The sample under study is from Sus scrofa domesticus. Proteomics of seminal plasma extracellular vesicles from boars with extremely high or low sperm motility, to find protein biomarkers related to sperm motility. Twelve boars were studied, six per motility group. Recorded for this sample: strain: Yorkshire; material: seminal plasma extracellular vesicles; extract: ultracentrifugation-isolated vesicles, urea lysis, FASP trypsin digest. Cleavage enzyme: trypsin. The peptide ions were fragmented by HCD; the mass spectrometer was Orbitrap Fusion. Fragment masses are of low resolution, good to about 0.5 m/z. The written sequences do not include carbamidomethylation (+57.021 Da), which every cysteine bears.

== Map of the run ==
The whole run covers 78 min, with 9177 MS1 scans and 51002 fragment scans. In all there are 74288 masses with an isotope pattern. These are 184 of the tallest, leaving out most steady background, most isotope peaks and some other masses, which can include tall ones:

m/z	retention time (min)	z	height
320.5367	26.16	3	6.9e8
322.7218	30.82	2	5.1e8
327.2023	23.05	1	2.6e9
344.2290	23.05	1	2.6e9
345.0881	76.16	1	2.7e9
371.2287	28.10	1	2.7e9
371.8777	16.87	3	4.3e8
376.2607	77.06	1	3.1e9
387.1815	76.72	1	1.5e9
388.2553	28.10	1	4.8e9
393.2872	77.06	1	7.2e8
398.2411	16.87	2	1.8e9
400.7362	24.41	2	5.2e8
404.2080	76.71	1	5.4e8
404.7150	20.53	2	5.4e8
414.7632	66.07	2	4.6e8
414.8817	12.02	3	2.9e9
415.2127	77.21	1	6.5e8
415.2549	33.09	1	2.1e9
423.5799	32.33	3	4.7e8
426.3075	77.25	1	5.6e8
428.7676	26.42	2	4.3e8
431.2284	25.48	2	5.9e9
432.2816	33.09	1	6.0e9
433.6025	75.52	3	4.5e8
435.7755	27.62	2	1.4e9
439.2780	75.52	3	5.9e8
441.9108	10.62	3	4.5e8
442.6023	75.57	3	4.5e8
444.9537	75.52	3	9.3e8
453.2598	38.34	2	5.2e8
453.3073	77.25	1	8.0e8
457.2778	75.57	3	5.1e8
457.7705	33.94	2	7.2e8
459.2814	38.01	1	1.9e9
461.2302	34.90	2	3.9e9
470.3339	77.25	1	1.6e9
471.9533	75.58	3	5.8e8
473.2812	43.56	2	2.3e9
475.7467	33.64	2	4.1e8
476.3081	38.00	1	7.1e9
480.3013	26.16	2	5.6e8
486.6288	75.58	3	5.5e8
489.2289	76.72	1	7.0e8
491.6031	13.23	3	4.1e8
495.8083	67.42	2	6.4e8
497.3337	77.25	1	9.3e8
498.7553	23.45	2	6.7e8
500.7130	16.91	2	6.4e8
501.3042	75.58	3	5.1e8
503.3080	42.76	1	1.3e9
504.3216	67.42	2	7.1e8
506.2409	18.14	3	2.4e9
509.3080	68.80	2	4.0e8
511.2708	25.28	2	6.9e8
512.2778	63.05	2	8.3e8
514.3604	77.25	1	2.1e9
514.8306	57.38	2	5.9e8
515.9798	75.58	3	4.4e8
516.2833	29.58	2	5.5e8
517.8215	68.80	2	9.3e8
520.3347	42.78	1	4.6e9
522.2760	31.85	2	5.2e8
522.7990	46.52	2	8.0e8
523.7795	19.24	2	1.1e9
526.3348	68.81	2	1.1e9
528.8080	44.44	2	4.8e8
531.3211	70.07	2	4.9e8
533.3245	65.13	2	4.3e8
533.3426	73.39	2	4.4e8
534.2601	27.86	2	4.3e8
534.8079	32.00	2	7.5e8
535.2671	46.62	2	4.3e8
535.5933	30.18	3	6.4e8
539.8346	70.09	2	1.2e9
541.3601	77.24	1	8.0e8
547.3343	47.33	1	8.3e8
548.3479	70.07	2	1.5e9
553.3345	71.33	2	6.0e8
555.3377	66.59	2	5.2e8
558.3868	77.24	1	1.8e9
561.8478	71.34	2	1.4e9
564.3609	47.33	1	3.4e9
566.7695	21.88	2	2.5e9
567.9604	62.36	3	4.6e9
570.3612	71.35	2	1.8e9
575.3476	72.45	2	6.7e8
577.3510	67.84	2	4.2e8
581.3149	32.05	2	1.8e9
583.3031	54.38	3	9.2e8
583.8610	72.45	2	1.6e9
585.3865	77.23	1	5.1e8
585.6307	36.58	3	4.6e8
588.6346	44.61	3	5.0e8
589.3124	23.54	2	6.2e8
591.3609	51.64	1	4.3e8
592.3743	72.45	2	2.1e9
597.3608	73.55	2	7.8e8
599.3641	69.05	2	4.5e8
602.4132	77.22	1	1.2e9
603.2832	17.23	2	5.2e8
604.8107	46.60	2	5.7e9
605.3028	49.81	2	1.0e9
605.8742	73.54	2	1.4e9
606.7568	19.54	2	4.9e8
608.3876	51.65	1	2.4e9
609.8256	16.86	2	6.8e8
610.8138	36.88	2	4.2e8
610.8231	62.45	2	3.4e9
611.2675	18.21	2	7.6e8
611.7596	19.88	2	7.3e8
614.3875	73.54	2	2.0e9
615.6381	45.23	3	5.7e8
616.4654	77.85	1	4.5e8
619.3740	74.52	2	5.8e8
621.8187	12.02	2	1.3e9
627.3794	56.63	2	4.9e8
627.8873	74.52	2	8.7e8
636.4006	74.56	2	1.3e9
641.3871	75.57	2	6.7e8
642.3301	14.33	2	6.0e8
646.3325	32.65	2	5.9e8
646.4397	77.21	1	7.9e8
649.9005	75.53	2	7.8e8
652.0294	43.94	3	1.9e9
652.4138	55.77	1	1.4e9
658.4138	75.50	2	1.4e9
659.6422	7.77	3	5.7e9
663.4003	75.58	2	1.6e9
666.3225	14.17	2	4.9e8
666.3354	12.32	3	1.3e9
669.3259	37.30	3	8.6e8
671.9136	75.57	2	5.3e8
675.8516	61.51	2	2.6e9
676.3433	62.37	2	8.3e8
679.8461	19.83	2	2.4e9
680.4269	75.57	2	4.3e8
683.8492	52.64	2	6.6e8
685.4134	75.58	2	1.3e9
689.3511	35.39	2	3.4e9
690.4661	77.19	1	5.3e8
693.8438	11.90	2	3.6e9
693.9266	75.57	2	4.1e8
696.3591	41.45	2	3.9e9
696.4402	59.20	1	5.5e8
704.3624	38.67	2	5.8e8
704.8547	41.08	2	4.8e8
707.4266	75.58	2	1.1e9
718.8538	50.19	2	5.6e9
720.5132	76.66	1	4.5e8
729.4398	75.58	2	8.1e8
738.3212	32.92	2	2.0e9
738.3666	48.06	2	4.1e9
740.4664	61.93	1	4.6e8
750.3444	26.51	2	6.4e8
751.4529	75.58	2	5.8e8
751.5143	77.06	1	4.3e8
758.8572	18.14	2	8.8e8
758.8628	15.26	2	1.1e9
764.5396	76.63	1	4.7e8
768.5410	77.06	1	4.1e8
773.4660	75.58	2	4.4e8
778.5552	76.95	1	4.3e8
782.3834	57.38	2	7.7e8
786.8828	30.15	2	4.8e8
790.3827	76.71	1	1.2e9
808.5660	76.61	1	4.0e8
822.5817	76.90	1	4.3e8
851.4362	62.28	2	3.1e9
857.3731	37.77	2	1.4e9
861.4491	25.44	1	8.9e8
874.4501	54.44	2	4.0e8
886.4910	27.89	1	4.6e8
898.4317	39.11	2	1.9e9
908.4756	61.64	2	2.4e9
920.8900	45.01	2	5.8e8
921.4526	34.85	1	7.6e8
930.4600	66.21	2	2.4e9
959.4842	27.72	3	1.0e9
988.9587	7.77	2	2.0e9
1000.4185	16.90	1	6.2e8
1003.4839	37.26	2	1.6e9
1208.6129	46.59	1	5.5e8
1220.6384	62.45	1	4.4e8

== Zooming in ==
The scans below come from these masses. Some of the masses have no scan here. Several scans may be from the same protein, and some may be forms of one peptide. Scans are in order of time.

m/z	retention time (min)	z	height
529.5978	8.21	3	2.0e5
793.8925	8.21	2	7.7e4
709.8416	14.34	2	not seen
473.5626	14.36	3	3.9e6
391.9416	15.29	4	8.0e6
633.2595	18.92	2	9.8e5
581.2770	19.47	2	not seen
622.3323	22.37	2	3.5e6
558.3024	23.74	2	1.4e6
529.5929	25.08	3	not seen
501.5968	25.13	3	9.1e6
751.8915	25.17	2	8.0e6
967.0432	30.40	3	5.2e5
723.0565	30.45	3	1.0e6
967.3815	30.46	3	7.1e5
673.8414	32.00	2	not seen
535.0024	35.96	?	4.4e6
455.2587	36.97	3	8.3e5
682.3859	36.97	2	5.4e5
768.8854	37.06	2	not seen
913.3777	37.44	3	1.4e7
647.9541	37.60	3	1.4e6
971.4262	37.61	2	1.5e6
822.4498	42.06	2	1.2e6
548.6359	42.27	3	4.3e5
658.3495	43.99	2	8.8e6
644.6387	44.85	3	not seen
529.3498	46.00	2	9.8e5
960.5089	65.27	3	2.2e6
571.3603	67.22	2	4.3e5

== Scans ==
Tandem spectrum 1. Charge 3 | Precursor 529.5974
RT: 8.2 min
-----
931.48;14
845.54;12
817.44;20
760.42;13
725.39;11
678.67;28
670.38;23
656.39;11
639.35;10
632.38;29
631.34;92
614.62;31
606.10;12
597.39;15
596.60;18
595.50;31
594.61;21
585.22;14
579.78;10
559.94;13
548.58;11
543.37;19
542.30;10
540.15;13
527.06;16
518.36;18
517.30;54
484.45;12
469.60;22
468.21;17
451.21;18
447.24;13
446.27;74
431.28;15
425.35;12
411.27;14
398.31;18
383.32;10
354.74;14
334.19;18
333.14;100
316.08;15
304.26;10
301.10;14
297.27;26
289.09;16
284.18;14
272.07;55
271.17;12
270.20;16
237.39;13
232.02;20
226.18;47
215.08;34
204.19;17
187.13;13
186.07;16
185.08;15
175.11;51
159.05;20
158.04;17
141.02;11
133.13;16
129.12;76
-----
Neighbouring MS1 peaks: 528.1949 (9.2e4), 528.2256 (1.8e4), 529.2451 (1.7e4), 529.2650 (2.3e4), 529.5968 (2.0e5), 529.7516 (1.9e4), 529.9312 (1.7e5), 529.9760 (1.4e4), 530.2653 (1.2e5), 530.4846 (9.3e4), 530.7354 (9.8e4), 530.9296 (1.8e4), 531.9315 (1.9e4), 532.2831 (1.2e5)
Sequence: ACKPQANGENAISAR
Chance of being right: 99%
Protein: Phospholipase B-like (A0A8D1YKH7)
Explained peaks: 333.14: y3, 631.34: y6, 446.27: y4, 517.30: y5, 175.11: y1, 614.62: y12^2+, 632.38: y6 isotope, 678.67: y13^2+, 232.02: b2, 817.44: y8, 518.36: y5 isotope, 158.04: y1-NH3, 931.48: y9, 585.22: b5, 760.42: y7, 447.24: y4 isotope, 656.39: b6

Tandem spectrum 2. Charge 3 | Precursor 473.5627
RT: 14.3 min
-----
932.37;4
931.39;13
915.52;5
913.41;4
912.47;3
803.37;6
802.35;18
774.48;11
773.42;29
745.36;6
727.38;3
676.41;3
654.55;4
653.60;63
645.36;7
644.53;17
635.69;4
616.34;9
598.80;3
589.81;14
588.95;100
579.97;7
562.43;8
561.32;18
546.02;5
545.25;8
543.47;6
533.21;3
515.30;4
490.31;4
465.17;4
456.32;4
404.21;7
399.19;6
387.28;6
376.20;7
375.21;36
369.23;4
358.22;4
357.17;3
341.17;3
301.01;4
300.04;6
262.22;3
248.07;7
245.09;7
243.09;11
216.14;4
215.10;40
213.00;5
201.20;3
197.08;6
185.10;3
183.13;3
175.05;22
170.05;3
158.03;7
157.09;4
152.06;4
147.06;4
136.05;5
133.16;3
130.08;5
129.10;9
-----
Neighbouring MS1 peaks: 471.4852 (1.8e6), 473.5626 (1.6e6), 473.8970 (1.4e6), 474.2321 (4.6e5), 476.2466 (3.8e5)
Sequence: LESCRPDADLSR
Chance of being right: 99%
Protein: Cyclin Y (CCNY, A0A286ZKM2)
Explained peaks: 588.95: y10^2+, 653.60: y11^2+, 215.10: a2, 375.21: y3, 773.42: y7, 175.05: y1, 561.32: y5, 644.53: y11-H2O^2+, 243.09: b2, 774.48: y7 isotope, 545.25: y9^2+, 562.43: y5 isotope, 376.20: y3 isotope, 245.09: y2-NH3, 158.03: y1-NH3, 157.09: y1-H2O, 262.22: y2, 357.17: y3-H2O, 676.41: y6

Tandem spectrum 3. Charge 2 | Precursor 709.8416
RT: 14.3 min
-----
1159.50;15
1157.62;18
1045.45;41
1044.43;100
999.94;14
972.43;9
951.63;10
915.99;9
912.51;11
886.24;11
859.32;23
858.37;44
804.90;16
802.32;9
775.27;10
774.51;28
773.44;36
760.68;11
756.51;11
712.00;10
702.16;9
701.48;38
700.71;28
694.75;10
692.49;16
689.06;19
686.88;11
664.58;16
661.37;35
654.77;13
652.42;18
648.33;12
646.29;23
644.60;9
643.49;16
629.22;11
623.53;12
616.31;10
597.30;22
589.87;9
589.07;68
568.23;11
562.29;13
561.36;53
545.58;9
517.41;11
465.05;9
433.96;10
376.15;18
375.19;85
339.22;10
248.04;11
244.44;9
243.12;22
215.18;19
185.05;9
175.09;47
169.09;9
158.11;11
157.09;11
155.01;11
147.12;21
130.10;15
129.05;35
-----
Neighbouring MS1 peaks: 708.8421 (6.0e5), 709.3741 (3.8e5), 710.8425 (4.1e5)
Same neutral mass as scan 2, in a different charge state and at about the same time. Shared peaks include scan 2's b2, y1, y3, y5, y7 and y10^2+.
Sequence: LESCRPDADLSR
Chance of being right: 99%
Protein: Cyclin Y (CCNY, A0A286ZKM2)
Explained peaks: 1044.43: b9, 375.19: y3, 589.07: y10^2+, 561.36: y5, 175.09: y1, 858.37: b7, 1045.45: b9 isotope, 773.44: y7, 700.71: precursor-H2O^2+, 646.29: b5, 859.32: b7 isotope, 243.12: b2, 215.18: a2, 376.15: y3 isotope, 1157.62: b10, 1159.50: y10-NH3, 562.29: y5 isotope, 157.09: y1-H2O, 629.22: b5-NH3

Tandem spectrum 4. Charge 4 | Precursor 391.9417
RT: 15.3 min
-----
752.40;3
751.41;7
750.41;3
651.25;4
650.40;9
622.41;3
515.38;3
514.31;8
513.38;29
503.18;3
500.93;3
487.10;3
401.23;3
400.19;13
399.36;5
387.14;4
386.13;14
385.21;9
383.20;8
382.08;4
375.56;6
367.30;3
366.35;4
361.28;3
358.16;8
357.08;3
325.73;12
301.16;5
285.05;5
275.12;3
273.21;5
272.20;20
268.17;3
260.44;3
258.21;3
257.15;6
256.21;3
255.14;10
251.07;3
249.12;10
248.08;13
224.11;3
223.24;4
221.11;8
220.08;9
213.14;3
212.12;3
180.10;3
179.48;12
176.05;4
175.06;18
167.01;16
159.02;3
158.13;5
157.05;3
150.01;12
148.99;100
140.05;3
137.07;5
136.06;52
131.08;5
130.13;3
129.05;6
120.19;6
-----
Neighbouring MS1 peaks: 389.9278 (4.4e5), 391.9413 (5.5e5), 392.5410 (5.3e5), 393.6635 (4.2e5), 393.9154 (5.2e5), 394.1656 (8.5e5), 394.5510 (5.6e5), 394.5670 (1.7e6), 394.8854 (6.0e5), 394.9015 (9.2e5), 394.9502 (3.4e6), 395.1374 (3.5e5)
Sequence: QHHYSDFHLQPR
Chance of being right: 99%
Protein: Ig-like domain-containing protein (A0A4X1TA71)
Explained peaks: 136.06: imm(Y), 513.38: y4, 272.20: y2, 175.06: y1, 386.13: b3-NH3, 248.08: b2-H2O, 400.19: y3, 325.73: y5^2+, 255.14: y2-NH3, 650.40: y5, 514.31: y4 isotope, 120.19: imm(F), 158.13: y1-NH3, 399.36: y6^2+, 651.25: y5 isotope, 387.14: b3-NH3 isotope, 401.23: y3 isotope

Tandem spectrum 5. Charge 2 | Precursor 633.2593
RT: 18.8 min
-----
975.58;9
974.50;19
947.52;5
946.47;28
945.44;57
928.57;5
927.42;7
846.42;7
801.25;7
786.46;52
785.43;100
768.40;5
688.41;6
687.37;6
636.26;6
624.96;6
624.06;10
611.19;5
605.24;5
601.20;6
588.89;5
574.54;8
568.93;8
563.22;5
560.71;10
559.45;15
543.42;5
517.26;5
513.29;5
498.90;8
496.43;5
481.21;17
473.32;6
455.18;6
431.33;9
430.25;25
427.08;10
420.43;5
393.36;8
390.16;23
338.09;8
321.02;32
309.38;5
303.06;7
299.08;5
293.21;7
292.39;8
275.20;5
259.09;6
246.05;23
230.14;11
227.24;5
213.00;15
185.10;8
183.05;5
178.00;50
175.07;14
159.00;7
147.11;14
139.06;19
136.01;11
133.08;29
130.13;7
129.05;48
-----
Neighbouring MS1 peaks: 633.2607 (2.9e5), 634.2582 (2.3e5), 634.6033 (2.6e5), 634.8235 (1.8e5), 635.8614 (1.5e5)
Sequence: CCCPEEALAR
Chance of being right: 99%
Protein: Ig-like domain-containing protein (A0A4X1TA71)
Explained peaks: 785.43: y7, 945.44: y8, 786.46: y7 isotope, 321.02: b2, 133.08: a1, 946.47: y8 isotope, 430.25: y4, 246.05: y2, 481.21: b3, 559.45: y5, 175.07: y1, 624.06: precursor-H2O^2+, 431.33: y4 isotope, 393.36: y7^2+, 927.42: y8-H2O, 303.06: b2-H2O, 473.32: y8^2+, 688.41: y6, 768.40: y7-NH3

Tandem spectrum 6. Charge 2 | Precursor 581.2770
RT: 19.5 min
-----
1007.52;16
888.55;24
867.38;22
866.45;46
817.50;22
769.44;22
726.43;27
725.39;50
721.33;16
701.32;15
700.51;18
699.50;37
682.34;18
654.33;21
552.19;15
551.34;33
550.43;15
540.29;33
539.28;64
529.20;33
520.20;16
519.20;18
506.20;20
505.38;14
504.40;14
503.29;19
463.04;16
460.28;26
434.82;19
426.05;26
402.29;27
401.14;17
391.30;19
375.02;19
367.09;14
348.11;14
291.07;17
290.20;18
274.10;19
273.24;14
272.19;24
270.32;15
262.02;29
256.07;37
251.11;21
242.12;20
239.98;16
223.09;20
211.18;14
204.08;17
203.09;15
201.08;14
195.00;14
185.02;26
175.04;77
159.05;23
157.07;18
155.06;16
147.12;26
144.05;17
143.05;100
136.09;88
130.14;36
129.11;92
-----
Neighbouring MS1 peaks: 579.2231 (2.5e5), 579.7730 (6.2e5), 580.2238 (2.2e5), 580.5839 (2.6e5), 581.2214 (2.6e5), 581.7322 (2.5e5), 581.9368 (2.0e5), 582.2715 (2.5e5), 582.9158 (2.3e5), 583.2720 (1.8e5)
Sequence: DSAYWHQVR
Chance of being right: 99%
Protein: Phospholipase B-like (A0A8D1YKH7)
Explained peaks: 136.09: imm(Y), 175.04: y1 or a2, 539.28: y4, 725.39: y5, 256.07: b3-H2O or y2-H2O, 726.43: y5 isotope, 402.29: y3, 185.02: b2-H2O, 888.55: y6, 159.05: imm(W), 274.10: b3 or y2, 157.07: y1-H2O, 270.32: y4^2+, 203.09: b2

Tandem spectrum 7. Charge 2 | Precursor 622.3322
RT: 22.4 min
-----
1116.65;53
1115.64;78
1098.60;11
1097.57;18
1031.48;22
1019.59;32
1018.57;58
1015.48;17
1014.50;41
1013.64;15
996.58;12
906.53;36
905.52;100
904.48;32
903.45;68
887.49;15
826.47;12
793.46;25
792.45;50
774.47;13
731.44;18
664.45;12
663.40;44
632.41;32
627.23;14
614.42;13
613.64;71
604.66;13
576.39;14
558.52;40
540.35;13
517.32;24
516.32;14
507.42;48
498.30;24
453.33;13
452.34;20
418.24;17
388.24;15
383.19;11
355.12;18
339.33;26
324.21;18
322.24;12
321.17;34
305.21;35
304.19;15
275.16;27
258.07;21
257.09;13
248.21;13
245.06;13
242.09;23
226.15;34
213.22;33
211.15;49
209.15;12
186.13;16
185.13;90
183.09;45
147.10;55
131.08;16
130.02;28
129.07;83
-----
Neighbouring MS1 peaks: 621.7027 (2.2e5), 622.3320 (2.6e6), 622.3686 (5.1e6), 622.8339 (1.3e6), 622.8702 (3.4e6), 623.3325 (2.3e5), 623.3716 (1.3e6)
Sequence: VLQGDVDEIQK
Chance of being right: 99%
Protein: Glucosaminyl (N-acetyl) transferase 1, core 2 (GCNT1, A0A0B8RZK2)
Explained peaks: 185.13: a2, 129.07: y1-H2O, 613.64: precursor-H2O^2+, 903.45: y8, 147.10: y1, 213.22: b2, 632.41: y5, 904.48: y8 isotope, 275.16: y2, 517.32: y4, 1031.48: y9, 258.07: y2-NH3, 452.34: y8^2+, 324.21: b3-NH3, 731.44: y6, 1097.57: b10, 388.24: y3, 516.32: y9^2+, 257.09: y2-H2O, 1098.60: b10 isotope

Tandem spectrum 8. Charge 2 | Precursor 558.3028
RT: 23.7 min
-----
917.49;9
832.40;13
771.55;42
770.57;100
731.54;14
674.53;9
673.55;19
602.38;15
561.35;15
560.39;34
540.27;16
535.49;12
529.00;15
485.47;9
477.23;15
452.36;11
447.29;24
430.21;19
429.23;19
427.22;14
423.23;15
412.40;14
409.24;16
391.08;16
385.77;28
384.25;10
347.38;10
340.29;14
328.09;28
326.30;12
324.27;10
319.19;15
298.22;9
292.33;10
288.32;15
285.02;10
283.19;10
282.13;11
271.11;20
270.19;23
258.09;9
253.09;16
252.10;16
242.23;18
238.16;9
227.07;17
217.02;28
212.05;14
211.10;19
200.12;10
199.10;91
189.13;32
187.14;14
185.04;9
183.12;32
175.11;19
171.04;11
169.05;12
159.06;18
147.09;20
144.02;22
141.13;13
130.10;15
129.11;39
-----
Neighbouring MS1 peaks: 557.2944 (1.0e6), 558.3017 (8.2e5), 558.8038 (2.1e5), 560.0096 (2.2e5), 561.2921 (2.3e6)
Sequence: DTEPLIQTAK
Chance of being right: 99%
Protein: T-complex protein 1 subunit epsilon (A0A8D1CTH2)
Explained peaks: 770.57: y7, 199.10: b2-H2O, 771.55: y7 isotope, 129.11: y1-H2O, 560.39: y5, 189.13: a2, 217.02: b2, 328.09: b3-H2O, 447.29: y4, 147.09: y1, 673.55: y6, 561.35: y5 isotope, 319.19: y3, 674.53: y6 isotope

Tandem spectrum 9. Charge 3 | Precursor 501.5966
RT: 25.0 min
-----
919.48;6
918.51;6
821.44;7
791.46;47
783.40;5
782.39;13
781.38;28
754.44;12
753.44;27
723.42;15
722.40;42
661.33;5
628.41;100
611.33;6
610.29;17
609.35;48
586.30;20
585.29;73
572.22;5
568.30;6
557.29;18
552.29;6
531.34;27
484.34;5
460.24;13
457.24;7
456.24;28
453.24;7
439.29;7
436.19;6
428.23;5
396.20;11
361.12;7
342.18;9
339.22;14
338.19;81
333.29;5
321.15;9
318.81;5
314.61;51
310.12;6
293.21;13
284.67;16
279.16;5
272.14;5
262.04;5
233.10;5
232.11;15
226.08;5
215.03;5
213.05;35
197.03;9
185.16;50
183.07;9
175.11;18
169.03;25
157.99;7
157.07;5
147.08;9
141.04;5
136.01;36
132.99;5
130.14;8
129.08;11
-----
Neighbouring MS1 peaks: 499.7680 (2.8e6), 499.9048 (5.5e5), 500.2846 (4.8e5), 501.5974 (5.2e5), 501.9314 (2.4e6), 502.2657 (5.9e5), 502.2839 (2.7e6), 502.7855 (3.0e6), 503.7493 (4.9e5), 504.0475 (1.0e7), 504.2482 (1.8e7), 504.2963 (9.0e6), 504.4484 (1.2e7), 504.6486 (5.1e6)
Sequence: RGQNEPVLGVDYR
Chance of being right: 99%
Protein: Ig-like domain-containing protein (A0A4X1TA71)
Explained peaks: 338.19: y2, 585.29: b5, 609.35: y5, 722.40: y6, 136.01: imm(Y), 781.38: b7, 456.24: b4, 586.30: b5 isotope, 175.11: y1, 557.29: a5, 610.29: y5 isotope, 723.42: y6 isotope, 460.24: y8^2+, 782.39: b7 isotope, 293.21: b5^2+, 129.08: a1, 342.18: b3, 321.15: y2-NH3, 197.03: b2-NH3, 453.24: y3, 457.24: b4 isotope, 821.44: y7, 918.51: y8, 552.29: y4, 436.19: y3-NH3, 568.30: b5-NH3, 157.07: y1-H2O, 428.23: a4

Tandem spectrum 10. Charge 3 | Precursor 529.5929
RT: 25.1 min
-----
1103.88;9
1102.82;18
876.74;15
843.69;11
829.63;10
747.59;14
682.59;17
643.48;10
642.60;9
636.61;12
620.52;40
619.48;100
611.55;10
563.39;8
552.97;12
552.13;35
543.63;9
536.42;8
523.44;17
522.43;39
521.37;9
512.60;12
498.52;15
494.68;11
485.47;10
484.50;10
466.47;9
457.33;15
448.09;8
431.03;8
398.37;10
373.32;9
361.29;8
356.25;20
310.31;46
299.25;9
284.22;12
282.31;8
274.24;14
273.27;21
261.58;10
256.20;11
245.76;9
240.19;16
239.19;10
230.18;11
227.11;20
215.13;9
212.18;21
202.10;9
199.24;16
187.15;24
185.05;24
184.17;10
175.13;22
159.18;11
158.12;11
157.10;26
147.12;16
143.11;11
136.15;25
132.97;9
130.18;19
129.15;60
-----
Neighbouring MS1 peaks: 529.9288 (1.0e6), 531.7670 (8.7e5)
Sequence: SPNWPEEKPPSYR
Chance of being right: 99%
Protein: Ig-like domain-containing protein (A0A4X1TA71)
Explained peaks: 619.48: y5, 310.31: y5^2+, 620.52: y5 isotope, 522.43: y4, 552.13: y9^2+, 136.15: imm(Y), 185.05: b2, 175.13: y1, 356.25: b6^2+, 1102.82: y9, 523.44: y4 isotope, 876.74: y7, 747.59: y6, 299.25: b3, 1103.88: y9 isotope, 282.31: b3-NH3

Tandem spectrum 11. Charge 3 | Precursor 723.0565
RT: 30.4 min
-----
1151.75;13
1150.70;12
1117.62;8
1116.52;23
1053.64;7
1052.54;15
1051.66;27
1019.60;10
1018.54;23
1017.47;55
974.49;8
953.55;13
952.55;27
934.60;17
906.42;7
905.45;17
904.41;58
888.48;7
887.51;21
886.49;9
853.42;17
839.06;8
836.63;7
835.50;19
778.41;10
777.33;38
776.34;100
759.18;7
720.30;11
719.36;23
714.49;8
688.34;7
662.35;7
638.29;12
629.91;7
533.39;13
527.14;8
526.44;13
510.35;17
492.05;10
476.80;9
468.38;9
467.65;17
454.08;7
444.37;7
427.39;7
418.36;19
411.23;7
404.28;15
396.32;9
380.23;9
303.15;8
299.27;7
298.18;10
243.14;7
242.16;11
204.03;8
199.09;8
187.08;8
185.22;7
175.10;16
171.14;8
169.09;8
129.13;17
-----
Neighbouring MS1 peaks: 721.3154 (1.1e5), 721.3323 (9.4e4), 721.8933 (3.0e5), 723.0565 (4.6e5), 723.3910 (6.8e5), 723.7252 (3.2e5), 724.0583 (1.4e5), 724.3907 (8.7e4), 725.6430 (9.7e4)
Sequence: KNPAVQAGSVVVLQGGEETQR
Chance of being right: 99%
Protein: Xaa-Pro dipeptidase (PEPD, A0A8D0NEP1)
Explained peaks: 776.34: y7, 904.41: y8, 1017.47: y9, 777.33: y7 isotope, 952.55: b10, 1051.66: b11, 1018.54: y9 isotope, 719.36: y6, 1116.52: y10, 835.50: b9-H2O, 905.45: y8 isotope, 853.42: b9, 510.35: b5, 175.10: y1, 404.28: y3, 1052.54: b11 isotope, 533.39: y4, 953.55: b10 isotope, 526.44: b11^2+, 1150.70: b12, 638.29: b6, 720.30: y6 isotope, 476.80: b10^2+, 886.49: y8-H2O, 1117.62: y10 isotope, 303.15: y2, 662.35: y5, 836.63: b9-H2O isotope, 411.23: b4, 427.39: b9^2+

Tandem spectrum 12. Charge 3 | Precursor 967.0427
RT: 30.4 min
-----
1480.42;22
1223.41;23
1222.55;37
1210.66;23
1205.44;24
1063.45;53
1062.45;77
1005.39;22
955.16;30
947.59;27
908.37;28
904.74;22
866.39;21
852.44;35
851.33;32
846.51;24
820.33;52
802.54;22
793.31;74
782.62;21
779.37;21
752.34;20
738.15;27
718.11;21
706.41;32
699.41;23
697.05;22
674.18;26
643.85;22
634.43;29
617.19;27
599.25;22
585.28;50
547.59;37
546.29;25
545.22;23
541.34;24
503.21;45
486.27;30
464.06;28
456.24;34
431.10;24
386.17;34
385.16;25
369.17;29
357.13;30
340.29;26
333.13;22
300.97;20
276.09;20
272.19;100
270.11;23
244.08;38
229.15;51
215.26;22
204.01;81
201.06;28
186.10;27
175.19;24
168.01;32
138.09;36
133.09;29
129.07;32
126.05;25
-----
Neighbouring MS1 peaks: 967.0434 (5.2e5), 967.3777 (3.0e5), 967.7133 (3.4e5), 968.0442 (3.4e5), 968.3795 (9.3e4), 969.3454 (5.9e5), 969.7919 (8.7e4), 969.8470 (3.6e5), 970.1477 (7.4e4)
Sequence: VEINEICDCGTEEQCGPDSCCNPR
Chance of being right: 99%
Protein: ADAM metallopeptidase domain 32 (A0A4X1VWW7)
Explained peaks: 272.19: y2, 1062.45: y9, 793.31: y6, 1063.45: y9 isotope, 229.15: b2, 585.28: b5, 503.21: y8^2+, 1222.55: y20^2+ or y10, 386.17: y3, 456.24: b4, 706.41: y5, 369.17: y3-NH3, 201.06: a2, 908.37: y7, 546.29: y4, 846.51: y14-H2O^2+, 175.19: y1, 1205.44: y10-NH3, 1005.39: y8

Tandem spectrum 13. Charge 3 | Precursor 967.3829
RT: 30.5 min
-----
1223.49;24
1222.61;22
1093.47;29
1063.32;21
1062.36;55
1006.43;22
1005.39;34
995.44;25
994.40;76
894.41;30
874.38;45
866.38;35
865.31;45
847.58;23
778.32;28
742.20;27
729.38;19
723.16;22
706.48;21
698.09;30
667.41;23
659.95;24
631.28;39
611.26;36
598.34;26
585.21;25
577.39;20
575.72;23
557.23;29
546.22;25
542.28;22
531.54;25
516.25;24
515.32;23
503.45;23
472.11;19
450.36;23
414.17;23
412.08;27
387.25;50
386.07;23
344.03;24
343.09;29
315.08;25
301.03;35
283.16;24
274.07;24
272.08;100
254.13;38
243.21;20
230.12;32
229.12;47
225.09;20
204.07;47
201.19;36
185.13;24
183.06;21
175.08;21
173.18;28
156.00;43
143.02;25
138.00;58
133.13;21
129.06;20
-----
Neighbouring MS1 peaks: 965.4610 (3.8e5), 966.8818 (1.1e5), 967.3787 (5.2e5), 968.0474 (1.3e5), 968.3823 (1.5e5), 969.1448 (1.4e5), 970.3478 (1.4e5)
Sequence: VEINEICDCGTEEQCGPDSCCNPR as its M+1 isotope
Chance of being right: 90%
Protein: ADAM metallopeptidase domain 32 (A0A4X1VWW7)
Explained peaks: 272.08: y2, 1062.36: y9, 229.12: b2, 254.13: y2-H2O, 201.19: a2, 1005.39: y8, 557.23: a5, 546.22: y4, 585.21: b5, 503.45: y8^2+, 386.07: y3, 1006.43: y8 isotope, 1222.61: y20^2+, 1063.32: y9 isotope, 175.08: y1

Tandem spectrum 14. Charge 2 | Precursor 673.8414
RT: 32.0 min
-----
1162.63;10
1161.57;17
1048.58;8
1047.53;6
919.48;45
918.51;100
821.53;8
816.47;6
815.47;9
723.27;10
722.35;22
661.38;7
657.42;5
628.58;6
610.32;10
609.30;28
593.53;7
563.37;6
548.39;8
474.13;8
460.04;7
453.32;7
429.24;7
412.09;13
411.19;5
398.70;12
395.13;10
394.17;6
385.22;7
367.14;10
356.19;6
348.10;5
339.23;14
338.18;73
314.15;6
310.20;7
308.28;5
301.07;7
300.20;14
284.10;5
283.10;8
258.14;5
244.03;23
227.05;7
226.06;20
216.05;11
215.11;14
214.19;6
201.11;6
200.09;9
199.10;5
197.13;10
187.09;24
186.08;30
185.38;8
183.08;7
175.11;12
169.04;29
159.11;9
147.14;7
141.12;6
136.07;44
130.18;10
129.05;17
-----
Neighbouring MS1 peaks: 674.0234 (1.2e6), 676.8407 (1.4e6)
Compared with scan 9, the neutral mass is about 156.10 Da lighter. The peaks in common include scan 9's y1, y2, y3, y5, y6, y7 and y8. Moved by the same mass: that scan's b3 to 186.08 (b2 here), b4 to 300.20 (b3 here), b5 to 429.24 (b4 here).
Sequence: GQNEPVLGVDYR
Chance of being right: 99%
Protein: Ig-like domain-containing protein (A0A4X1TA71)
Explained peaks: 918.51: y8, 338.18: y2, 919.48: y8 isotope, 136.07: imm(Y), 186.08: b2, 169.04: b2-NH3, 609.30: y5, 722.35: y6, 1161.57: y10, 300.20: b3, 412.09: b4-NH3, 175.11: y1, 610.32: y5 isotope, 1162.63: y10 isotope, 723.27: y6 isotope, 283.10: b3-NH3, 821.53: y7, 453.32: y3, 429.24: b4, 1047.53: y9

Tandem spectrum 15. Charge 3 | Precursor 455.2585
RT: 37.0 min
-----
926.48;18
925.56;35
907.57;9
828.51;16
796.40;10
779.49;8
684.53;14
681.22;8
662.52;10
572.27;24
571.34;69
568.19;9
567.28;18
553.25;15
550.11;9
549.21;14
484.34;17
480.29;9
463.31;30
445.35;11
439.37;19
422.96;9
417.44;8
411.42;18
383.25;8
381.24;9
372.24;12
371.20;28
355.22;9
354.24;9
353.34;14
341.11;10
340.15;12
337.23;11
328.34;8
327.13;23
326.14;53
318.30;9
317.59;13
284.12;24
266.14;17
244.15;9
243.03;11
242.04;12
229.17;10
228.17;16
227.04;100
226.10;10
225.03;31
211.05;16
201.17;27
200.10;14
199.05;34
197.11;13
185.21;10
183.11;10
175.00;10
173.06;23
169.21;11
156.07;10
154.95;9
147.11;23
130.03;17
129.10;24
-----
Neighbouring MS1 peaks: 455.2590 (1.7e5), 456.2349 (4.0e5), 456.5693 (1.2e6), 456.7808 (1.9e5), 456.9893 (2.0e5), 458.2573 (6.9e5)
Sequence: IPEVPGSLSLSHK
Chance of being right: 99%
Protein: Glucosaminyl (N-acetyl) transferase 1, core 2 (GCNT1, A0A0B8RZK2)
Explained peaks: 571.34: y5, 925.56: y9, 463.31: y9^2+, 371.20: y3, 129.10: y1-H2O, 284.12: y2, 572.27: y5 isotope, 147.11: y1, 439.37: b4, 926.48: y9 isotope, 484.34: y4, 266.14: y2-H2O, 828.51: y8, 340.15: b3, 417.44: y12^3+

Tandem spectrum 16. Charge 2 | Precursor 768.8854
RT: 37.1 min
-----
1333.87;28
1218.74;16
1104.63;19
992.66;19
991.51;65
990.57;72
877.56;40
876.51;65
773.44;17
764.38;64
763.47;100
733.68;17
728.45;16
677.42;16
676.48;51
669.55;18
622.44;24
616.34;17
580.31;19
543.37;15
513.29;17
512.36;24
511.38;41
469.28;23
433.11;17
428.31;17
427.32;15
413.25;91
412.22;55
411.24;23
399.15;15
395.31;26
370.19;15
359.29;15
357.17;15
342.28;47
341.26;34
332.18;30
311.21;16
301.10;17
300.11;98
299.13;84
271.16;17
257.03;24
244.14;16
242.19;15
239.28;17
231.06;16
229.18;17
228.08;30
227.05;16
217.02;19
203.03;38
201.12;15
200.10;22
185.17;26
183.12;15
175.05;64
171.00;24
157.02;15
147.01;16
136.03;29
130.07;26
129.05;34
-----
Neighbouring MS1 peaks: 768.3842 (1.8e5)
Sequence: TTDDLNLSTSEALR as its M+1 isotope
Chance of being right: 99%
Protein: Diacylglycerol kinase alpha (DGKA, P20192)
Explained peaks: 763.47: y7, 300.11: b3-H2O, 990.57: y9, 876.51: y8, 764.38: y7 isotope, 175.05: y1 or a2, 676.48: y6, 877.56: y8 isotope, 203.03: b2, 341.26: y3-H2O, 1333.87: y12, 185.17: b2-H2O, 433.11: b4, 271.16: y2-NH3, 773.44: b7, 677.42: y6 isotope, 1218.74: y11, 157.02: y1-H2O, 359.29: y3

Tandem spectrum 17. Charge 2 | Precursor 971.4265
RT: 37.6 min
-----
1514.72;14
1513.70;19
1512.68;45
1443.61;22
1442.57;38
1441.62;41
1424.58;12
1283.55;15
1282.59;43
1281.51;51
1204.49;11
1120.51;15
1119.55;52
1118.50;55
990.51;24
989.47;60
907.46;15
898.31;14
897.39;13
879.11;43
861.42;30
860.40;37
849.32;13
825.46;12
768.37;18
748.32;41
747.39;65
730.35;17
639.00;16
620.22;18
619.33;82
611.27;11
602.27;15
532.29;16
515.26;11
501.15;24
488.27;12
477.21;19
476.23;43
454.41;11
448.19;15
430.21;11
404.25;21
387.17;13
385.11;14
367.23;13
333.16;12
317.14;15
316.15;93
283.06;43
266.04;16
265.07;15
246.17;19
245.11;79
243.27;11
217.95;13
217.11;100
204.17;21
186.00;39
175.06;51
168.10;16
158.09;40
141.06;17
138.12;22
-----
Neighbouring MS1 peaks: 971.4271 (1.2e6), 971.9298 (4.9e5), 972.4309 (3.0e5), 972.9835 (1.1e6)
Sequence: NAPFACYEEIQSQNDR
Chance of being right: 99%
Protein: ADAM metallopeptidase domain 32 (A0A4X1VWW7)
Explained peaks: 619.33: y5, 747.39: y6, 989.47: y8, 1118.50: y9, 1281.51: y10, 175.06: y1, 1512.68: y12, 1282.59: y10 isotope, 283.06: b3, 879.11: y14^2+, 1441.62: y11, 748.32: y6 isotope, 158.09: a2, 186.00: b2, 1442.57: y11 isotope, 860.40: y7, 501.15: b5, 990.51: y8 isotope, 404.25: y3, 1513.70: y12 isotope, 620.22: y5 isotope, 730.35: y6-NH3, 532.29: y4, 168.10: b2-H2O, 266.04: b3-NH3, 265.07: b3-H2O, 602.27: y5-NH3, 387.17: y3-NH3, 1424.58: y11-NH3, 515.26: y4-NH3, 430.21: b4

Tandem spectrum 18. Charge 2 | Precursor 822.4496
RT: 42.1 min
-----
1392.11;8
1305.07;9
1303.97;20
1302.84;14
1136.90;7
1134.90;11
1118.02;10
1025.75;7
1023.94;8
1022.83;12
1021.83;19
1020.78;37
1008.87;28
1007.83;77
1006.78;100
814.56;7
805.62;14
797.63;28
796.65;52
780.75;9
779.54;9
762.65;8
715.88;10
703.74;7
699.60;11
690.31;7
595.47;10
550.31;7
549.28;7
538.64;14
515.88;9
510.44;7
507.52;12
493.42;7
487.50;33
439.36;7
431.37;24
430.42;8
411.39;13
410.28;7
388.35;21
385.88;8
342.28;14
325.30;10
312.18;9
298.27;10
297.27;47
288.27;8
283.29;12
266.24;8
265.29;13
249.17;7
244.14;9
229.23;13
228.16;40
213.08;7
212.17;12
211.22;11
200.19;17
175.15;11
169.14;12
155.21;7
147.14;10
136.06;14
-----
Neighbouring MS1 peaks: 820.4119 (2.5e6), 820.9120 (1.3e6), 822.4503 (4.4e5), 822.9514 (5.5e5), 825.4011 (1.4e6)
Sequence: NLNPAQPLPPDLQAR
Chance of being right: 99%
Protein: Ig-like domain-containing protein (A0A4X1TA71)
Explained peaks: 1006.78: y9, 1007.83: y9 isotope, 796.65: y7, 228.16: b2, 487.50: y4, 797.63: y7 isotope, 200.19: a2, 1302.84: y12, 342.28: b3, 411.39: a4, 211.22: b2-NH3, 1134.90: y10, 699.60: y6, 175.15: y1, 325.30: b3-NH3, 779.54: y7-NH3, 1025.75: b10-NH3, 439.36: b4, 493.42: b5-NH3, 510.44: b5

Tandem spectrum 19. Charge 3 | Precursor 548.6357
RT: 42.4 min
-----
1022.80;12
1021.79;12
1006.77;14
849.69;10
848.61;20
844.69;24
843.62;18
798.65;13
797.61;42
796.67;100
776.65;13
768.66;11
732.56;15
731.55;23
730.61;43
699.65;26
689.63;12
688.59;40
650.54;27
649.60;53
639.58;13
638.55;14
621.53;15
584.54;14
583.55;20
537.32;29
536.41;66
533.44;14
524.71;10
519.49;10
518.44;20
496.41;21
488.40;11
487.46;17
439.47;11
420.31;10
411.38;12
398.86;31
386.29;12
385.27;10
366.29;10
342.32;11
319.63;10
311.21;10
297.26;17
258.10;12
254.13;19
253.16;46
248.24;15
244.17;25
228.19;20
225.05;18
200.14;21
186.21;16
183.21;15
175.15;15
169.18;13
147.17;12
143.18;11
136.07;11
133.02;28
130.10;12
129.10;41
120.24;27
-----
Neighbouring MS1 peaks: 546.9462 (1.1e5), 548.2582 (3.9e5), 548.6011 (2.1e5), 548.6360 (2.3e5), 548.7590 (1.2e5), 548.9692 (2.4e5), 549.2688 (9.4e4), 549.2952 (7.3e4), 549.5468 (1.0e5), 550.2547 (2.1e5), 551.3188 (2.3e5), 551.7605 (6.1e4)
The same neutral mass as scan 18, in a different charge state and at about the same time. Shared peaks include that scan's b2, b3, b4, y1, y4, y6, y7 and y9.
Sequence: NLNPAQPLPPDLQAR
Chance of being right: 99%
Protein: Ig-like domain-containing protein (A0A4X1TA71)
Explained peaks: 796.67: y7, 797.61: y7 isotope, 398.86: y7^2+, 699.65: y6, 848.61: b8, 228.19: b2, 487.46: y4, 621.53: b6-NH3, 175.15: y1, 638.55: b6, 1006.77: y9, 342.32: b3, 439.47: b4, 849.69: b8 isotope

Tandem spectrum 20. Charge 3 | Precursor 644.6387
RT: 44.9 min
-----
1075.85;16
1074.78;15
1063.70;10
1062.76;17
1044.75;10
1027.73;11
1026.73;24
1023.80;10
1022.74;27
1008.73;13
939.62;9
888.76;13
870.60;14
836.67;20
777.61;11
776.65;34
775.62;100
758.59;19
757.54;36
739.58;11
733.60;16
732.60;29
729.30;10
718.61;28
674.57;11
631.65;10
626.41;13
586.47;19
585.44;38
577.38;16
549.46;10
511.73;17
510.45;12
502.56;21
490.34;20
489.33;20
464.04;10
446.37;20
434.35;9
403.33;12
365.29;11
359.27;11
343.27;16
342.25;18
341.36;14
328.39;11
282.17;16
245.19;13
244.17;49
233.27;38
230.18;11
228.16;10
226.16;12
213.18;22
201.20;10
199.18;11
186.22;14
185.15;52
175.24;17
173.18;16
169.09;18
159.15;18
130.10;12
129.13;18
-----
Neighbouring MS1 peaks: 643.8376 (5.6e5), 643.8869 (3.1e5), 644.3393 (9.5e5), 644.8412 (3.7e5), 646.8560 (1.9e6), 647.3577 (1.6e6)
Sequence: SGHPCSMLSSLGSEVVER
Chance of being right: 99%
Protein: Ig-like domain-containing protein (A0A4X1TA71)
Explained peaks: 775.62: y7, 757.54: b7, 776.65: y7 isotope, 718.61: y6, 502.56: y4, 1062.76: y10, 175.24: y1, 870.60: b8, 626.41: b6, 888.76: y8, 403.33: y3, 1063.70: y10 isotope, 631.65: y5, 1044.75: b10 or y10-H2O, 939.62: b9-H2O

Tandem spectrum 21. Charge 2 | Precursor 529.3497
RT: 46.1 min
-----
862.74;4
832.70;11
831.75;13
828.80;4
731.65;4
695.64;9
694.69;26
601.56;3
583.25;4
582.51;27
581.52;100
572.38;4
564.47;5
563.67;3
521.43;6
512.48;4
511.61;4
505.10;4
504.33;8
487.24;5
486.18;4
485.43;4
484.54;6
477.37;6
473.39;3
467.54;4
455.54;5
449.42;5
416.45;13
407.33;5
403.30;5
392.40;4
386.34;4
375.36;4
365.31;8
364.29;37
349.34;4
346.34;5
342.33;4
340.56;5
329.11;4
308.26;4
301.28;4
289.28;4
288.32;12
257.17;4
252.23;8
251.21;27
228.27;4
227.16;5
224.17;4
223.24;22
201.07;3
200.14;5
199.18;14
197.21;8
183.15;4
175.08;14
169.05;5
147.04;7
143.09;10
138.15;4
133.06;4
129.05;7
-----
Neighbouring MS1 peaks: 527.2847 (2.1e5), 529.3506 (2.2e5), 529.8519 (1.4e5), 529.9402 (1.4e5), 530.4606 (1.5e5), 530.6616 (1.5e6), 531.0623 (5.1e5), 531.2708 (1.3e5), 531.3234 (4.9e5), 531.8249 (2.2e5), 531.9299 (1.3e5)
Sequence: IIHLPPLVR
Chance of being right: 99%
Protein: Ig-like domain-containing protein (A0A4X1TA71)
Explained peaks: 581.52: y5, 364.29: b3, 582.51: y5 isotope, 694.69: y6, 199.18: a2, 175.08: y1, 416.45: y7^2+, 831.75: y7, 695.64: y6 isotope, 365.31: b3 isotope, 484.54: y4, 477.37: b4, 227.16: b2, 346.34: b3-H2O, 564.47: y5-NH3

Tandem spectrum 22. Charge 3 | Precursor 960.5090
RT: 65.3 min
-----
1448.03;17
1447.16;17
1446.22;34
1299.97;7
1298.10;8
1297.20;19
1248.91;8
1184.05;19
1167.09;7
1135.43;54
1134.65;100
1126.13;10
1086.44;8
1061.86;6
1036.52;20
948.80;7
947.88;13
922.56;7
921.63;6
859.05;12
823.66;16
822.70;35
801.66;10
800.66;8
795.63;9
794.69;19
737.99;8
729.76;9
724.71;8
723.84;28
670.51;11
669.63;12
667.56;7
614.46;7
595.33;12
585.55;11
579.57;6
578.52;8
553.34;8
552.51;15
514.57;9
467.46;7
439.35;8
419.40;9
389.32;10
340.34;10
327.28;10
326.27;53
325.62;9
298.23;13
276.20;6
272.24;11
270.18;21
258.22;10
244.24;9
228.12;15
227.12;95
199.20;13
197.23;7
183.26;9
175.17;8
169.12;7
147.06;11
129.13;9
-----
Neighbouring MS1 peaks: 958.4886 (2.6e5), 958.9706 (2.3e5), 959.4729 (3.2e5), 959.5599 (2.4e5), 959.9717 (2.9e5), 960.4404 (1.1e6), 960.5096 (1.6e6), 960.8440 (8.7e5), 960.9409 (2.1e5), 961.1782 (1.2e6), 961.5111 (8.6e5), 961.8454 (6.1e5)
Sequence: SSLPEVPVTQTSAHPPITSGVLEYLEK
Chance of being right: 90%
Protein: Ig-like domain-containing protein (A0A4X1TA71)
Explained peaks: 1446.22: y13, 723.84: y13^2+, 1036.52: y19^2+, 1184.05: y22^2+, 794.69: y6, 1447.16: y13 isotope, 552.51: y4, 585.55: a6, 147.06: y1 or a2, 389.32: y3, 514.57: b5, 795.63: y6 isotope, 175.17: b2, 276.20: y2, 921.63: y17^2+

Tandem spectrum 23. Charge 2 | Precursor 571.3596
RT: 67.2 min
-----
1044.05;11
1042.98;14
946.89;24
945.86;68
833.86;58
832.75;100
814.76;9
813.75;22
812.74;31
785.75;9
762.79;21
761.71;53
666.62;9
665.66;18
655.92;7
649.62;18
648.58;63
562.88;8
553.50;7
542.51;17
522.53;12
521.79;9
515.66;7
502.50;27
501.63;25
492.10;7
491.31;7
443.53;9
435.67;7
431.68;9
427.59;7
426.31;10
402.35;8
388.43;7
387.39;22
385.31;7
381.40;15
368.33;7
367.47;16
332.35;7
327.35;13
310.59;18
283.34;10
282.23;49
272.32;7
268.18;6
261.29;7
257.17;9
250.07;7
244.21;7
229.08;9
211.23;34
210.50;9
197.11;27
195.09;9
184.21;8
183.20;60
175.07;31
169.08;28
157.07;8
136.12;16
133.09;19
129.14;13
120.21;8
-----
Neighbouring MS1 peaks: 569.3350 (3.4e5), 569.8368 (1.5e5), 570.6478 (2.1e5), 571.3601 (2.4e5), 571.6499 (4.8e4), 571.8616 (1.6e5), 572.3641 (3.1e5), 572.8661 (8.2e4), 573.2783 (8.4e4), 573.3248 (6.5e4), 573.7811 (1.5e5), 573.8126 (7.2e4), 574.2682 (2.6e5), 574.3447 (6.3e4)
Sequence: VPLALFVLNR
Chance of being right: 99%
Protein: Xaa-Pro dipeptidase (PEPD, A0A8D0NEP1)
Explained peaks: 832.75: y7, 945.86: y8, 648.58: y5, 833.86: y7 isotope, 761.71: y6, 282.23: a3, 175.07: y1, 197.11: b2, 501.63: y4, 946.89: y8 isotope, 762.79: y6 isotope, 649.62: y5 isotope, 310.59: b3, 381.40: b4, 1042.98: y9, 1044.05: y9 isotope, 402.35: y3, 120.21: imm(F), 385.31: y3-NH3, 272.32: y2-NH3

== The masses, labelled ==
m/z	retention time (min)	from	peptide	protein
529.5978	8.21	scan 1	ACKPQANGENAISAR	Phospholipase B-like (A0A8D1YKH7)
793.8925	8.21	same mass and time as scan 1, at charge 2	ACKPQANGENAISAR	Phospholipase B-like (A0A8D1YKH7)
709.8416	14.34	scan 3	LESCRPDADLSR	CCNY
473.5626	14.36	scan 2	LESCRPDADLSR	CCNY
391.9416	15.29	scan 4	QHHYSDFHLQPR	Ig-like domain-containing protein (A0A4X1TA71)
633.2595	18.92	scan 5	CCCPEEALAR	Ig-like domain-containing protein (A0A4X1TA71)
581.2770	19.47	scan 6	DSAYWHQVR	Phospholipase B-like (A0A8D1YKH7)
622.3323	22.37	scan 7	VLQGDVDEIQK	GCNT1
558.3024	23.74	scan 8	DTEPLIQTAK	T-complex protein 1 subunit epsilon (A0A8D1CTH2)
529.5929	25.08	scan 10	SPNWPEEKPPSYR	Ig-like domain-containing protein (A0A4X1TA71)
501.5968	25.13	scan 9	RGQNEPVLGVDYR	Ig-like domain-containing protein (A0A4X1TA71)
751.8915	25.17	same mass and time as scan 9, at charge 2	RGQNEPVLGVDYR	Ig-like domain-containing protein (A0A4X1TA71)
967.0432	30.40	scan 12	VEINEICDCGTEEQCGPDSCCNPR	ADAM metallopeptidase domain 32 (A0A4X1VWW7)
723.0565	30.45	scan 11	KNPAVQAGSVVVLQGGEETQR	PEPD
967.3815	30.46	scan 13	VEINEICDCGTEEQCGPDSCCNPR as its M+1 isotope	ADAM metallopeptidase domain 32 (A0A4X1VWW7)
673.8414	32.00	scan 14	GQNEPVLGVDYR	Ig-like domain-containing protein (A0A4X1TA71)
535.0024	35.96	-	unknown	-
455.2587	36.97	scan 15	IPEVPGSLSLSHK	GCNT1
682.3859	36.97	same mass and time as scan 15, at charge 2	IPEVPGSLSLSHK	GCNT1
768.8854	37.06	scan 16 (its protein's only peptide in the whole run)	TTDDLNLSTSEALR as its M+1 isotope	DGKA (rests on one peptide)
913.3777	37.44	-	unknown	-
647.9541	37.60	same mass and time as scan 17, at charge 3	NAPFACYEEIQSQNDR	ADAM metallopeptidase domain 32 (A0A4X1VWW7)
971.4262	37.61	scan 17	NAPFACYEEIQSQNDR	ADAM metallopeptidase domain 32 (A0A4X1VWW7)
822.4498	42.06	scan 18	NLNPAQPLPPDLQAR	Ig-like domain-containing protein (A0A4X1TA71)
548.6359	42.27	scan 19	NLNPAQPLPPDLQAR	Ig-like domain-containing protein (A0A4X1TA71)
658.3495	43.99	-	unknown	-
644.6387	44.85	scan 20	SGHPCSMLSSLGSEVVER	Ig-like domain-containing protein (A0A4X1TA71)
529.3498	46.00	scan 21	IIHLPPLVR	Ig-like domain-containing protein (A0A4X1TA71)
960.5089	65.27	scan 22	SSLPEVPVTQTSAHPPITSGVLEYLEK	Ig-like domain-containing protein (A0A4X1TA71)
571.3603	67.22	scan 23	VPLALFVLNR	PEPD

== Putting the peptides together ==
- Scans 1 and 6: 2 peptides of Phospholipase B-like (A0A8D1YKH7). These scans cover residues 175-183 and 494-508 of its 595 residues.
- Scans 4, 5, 9, 10, 14, 18, 19, 20, 21 and 22: 9 peptides of Ig-like domain-containing protein (A0A4X1TA71). These scans cover residues 105-117, 209-218, 264-290, 294-326, 328-336, 370-381 and 501-513 of its 562 residues.
- Scans 7 and 15: 2 peptides of Glucosaminyl (N-acetyl) transferase 1, core 2 (GCNT1, A0A0B8RZK2). These scans cover residues 62-72 and 329-341 of its 428 residues.
- Scans 11 and 23: 2 peptides of Xaa-Pro dipeptidase (PEPD, A0A8D0NEP1). These scans cover residues 18-27 and 36-56 of its 542 residues.
- Scans 12, 13 and 17: 2 peptides of ADAM metallopeptidase domain 32 (A0A4X1VWW7). These scans cover residues 400-423 and 513-528 of its 745 residues.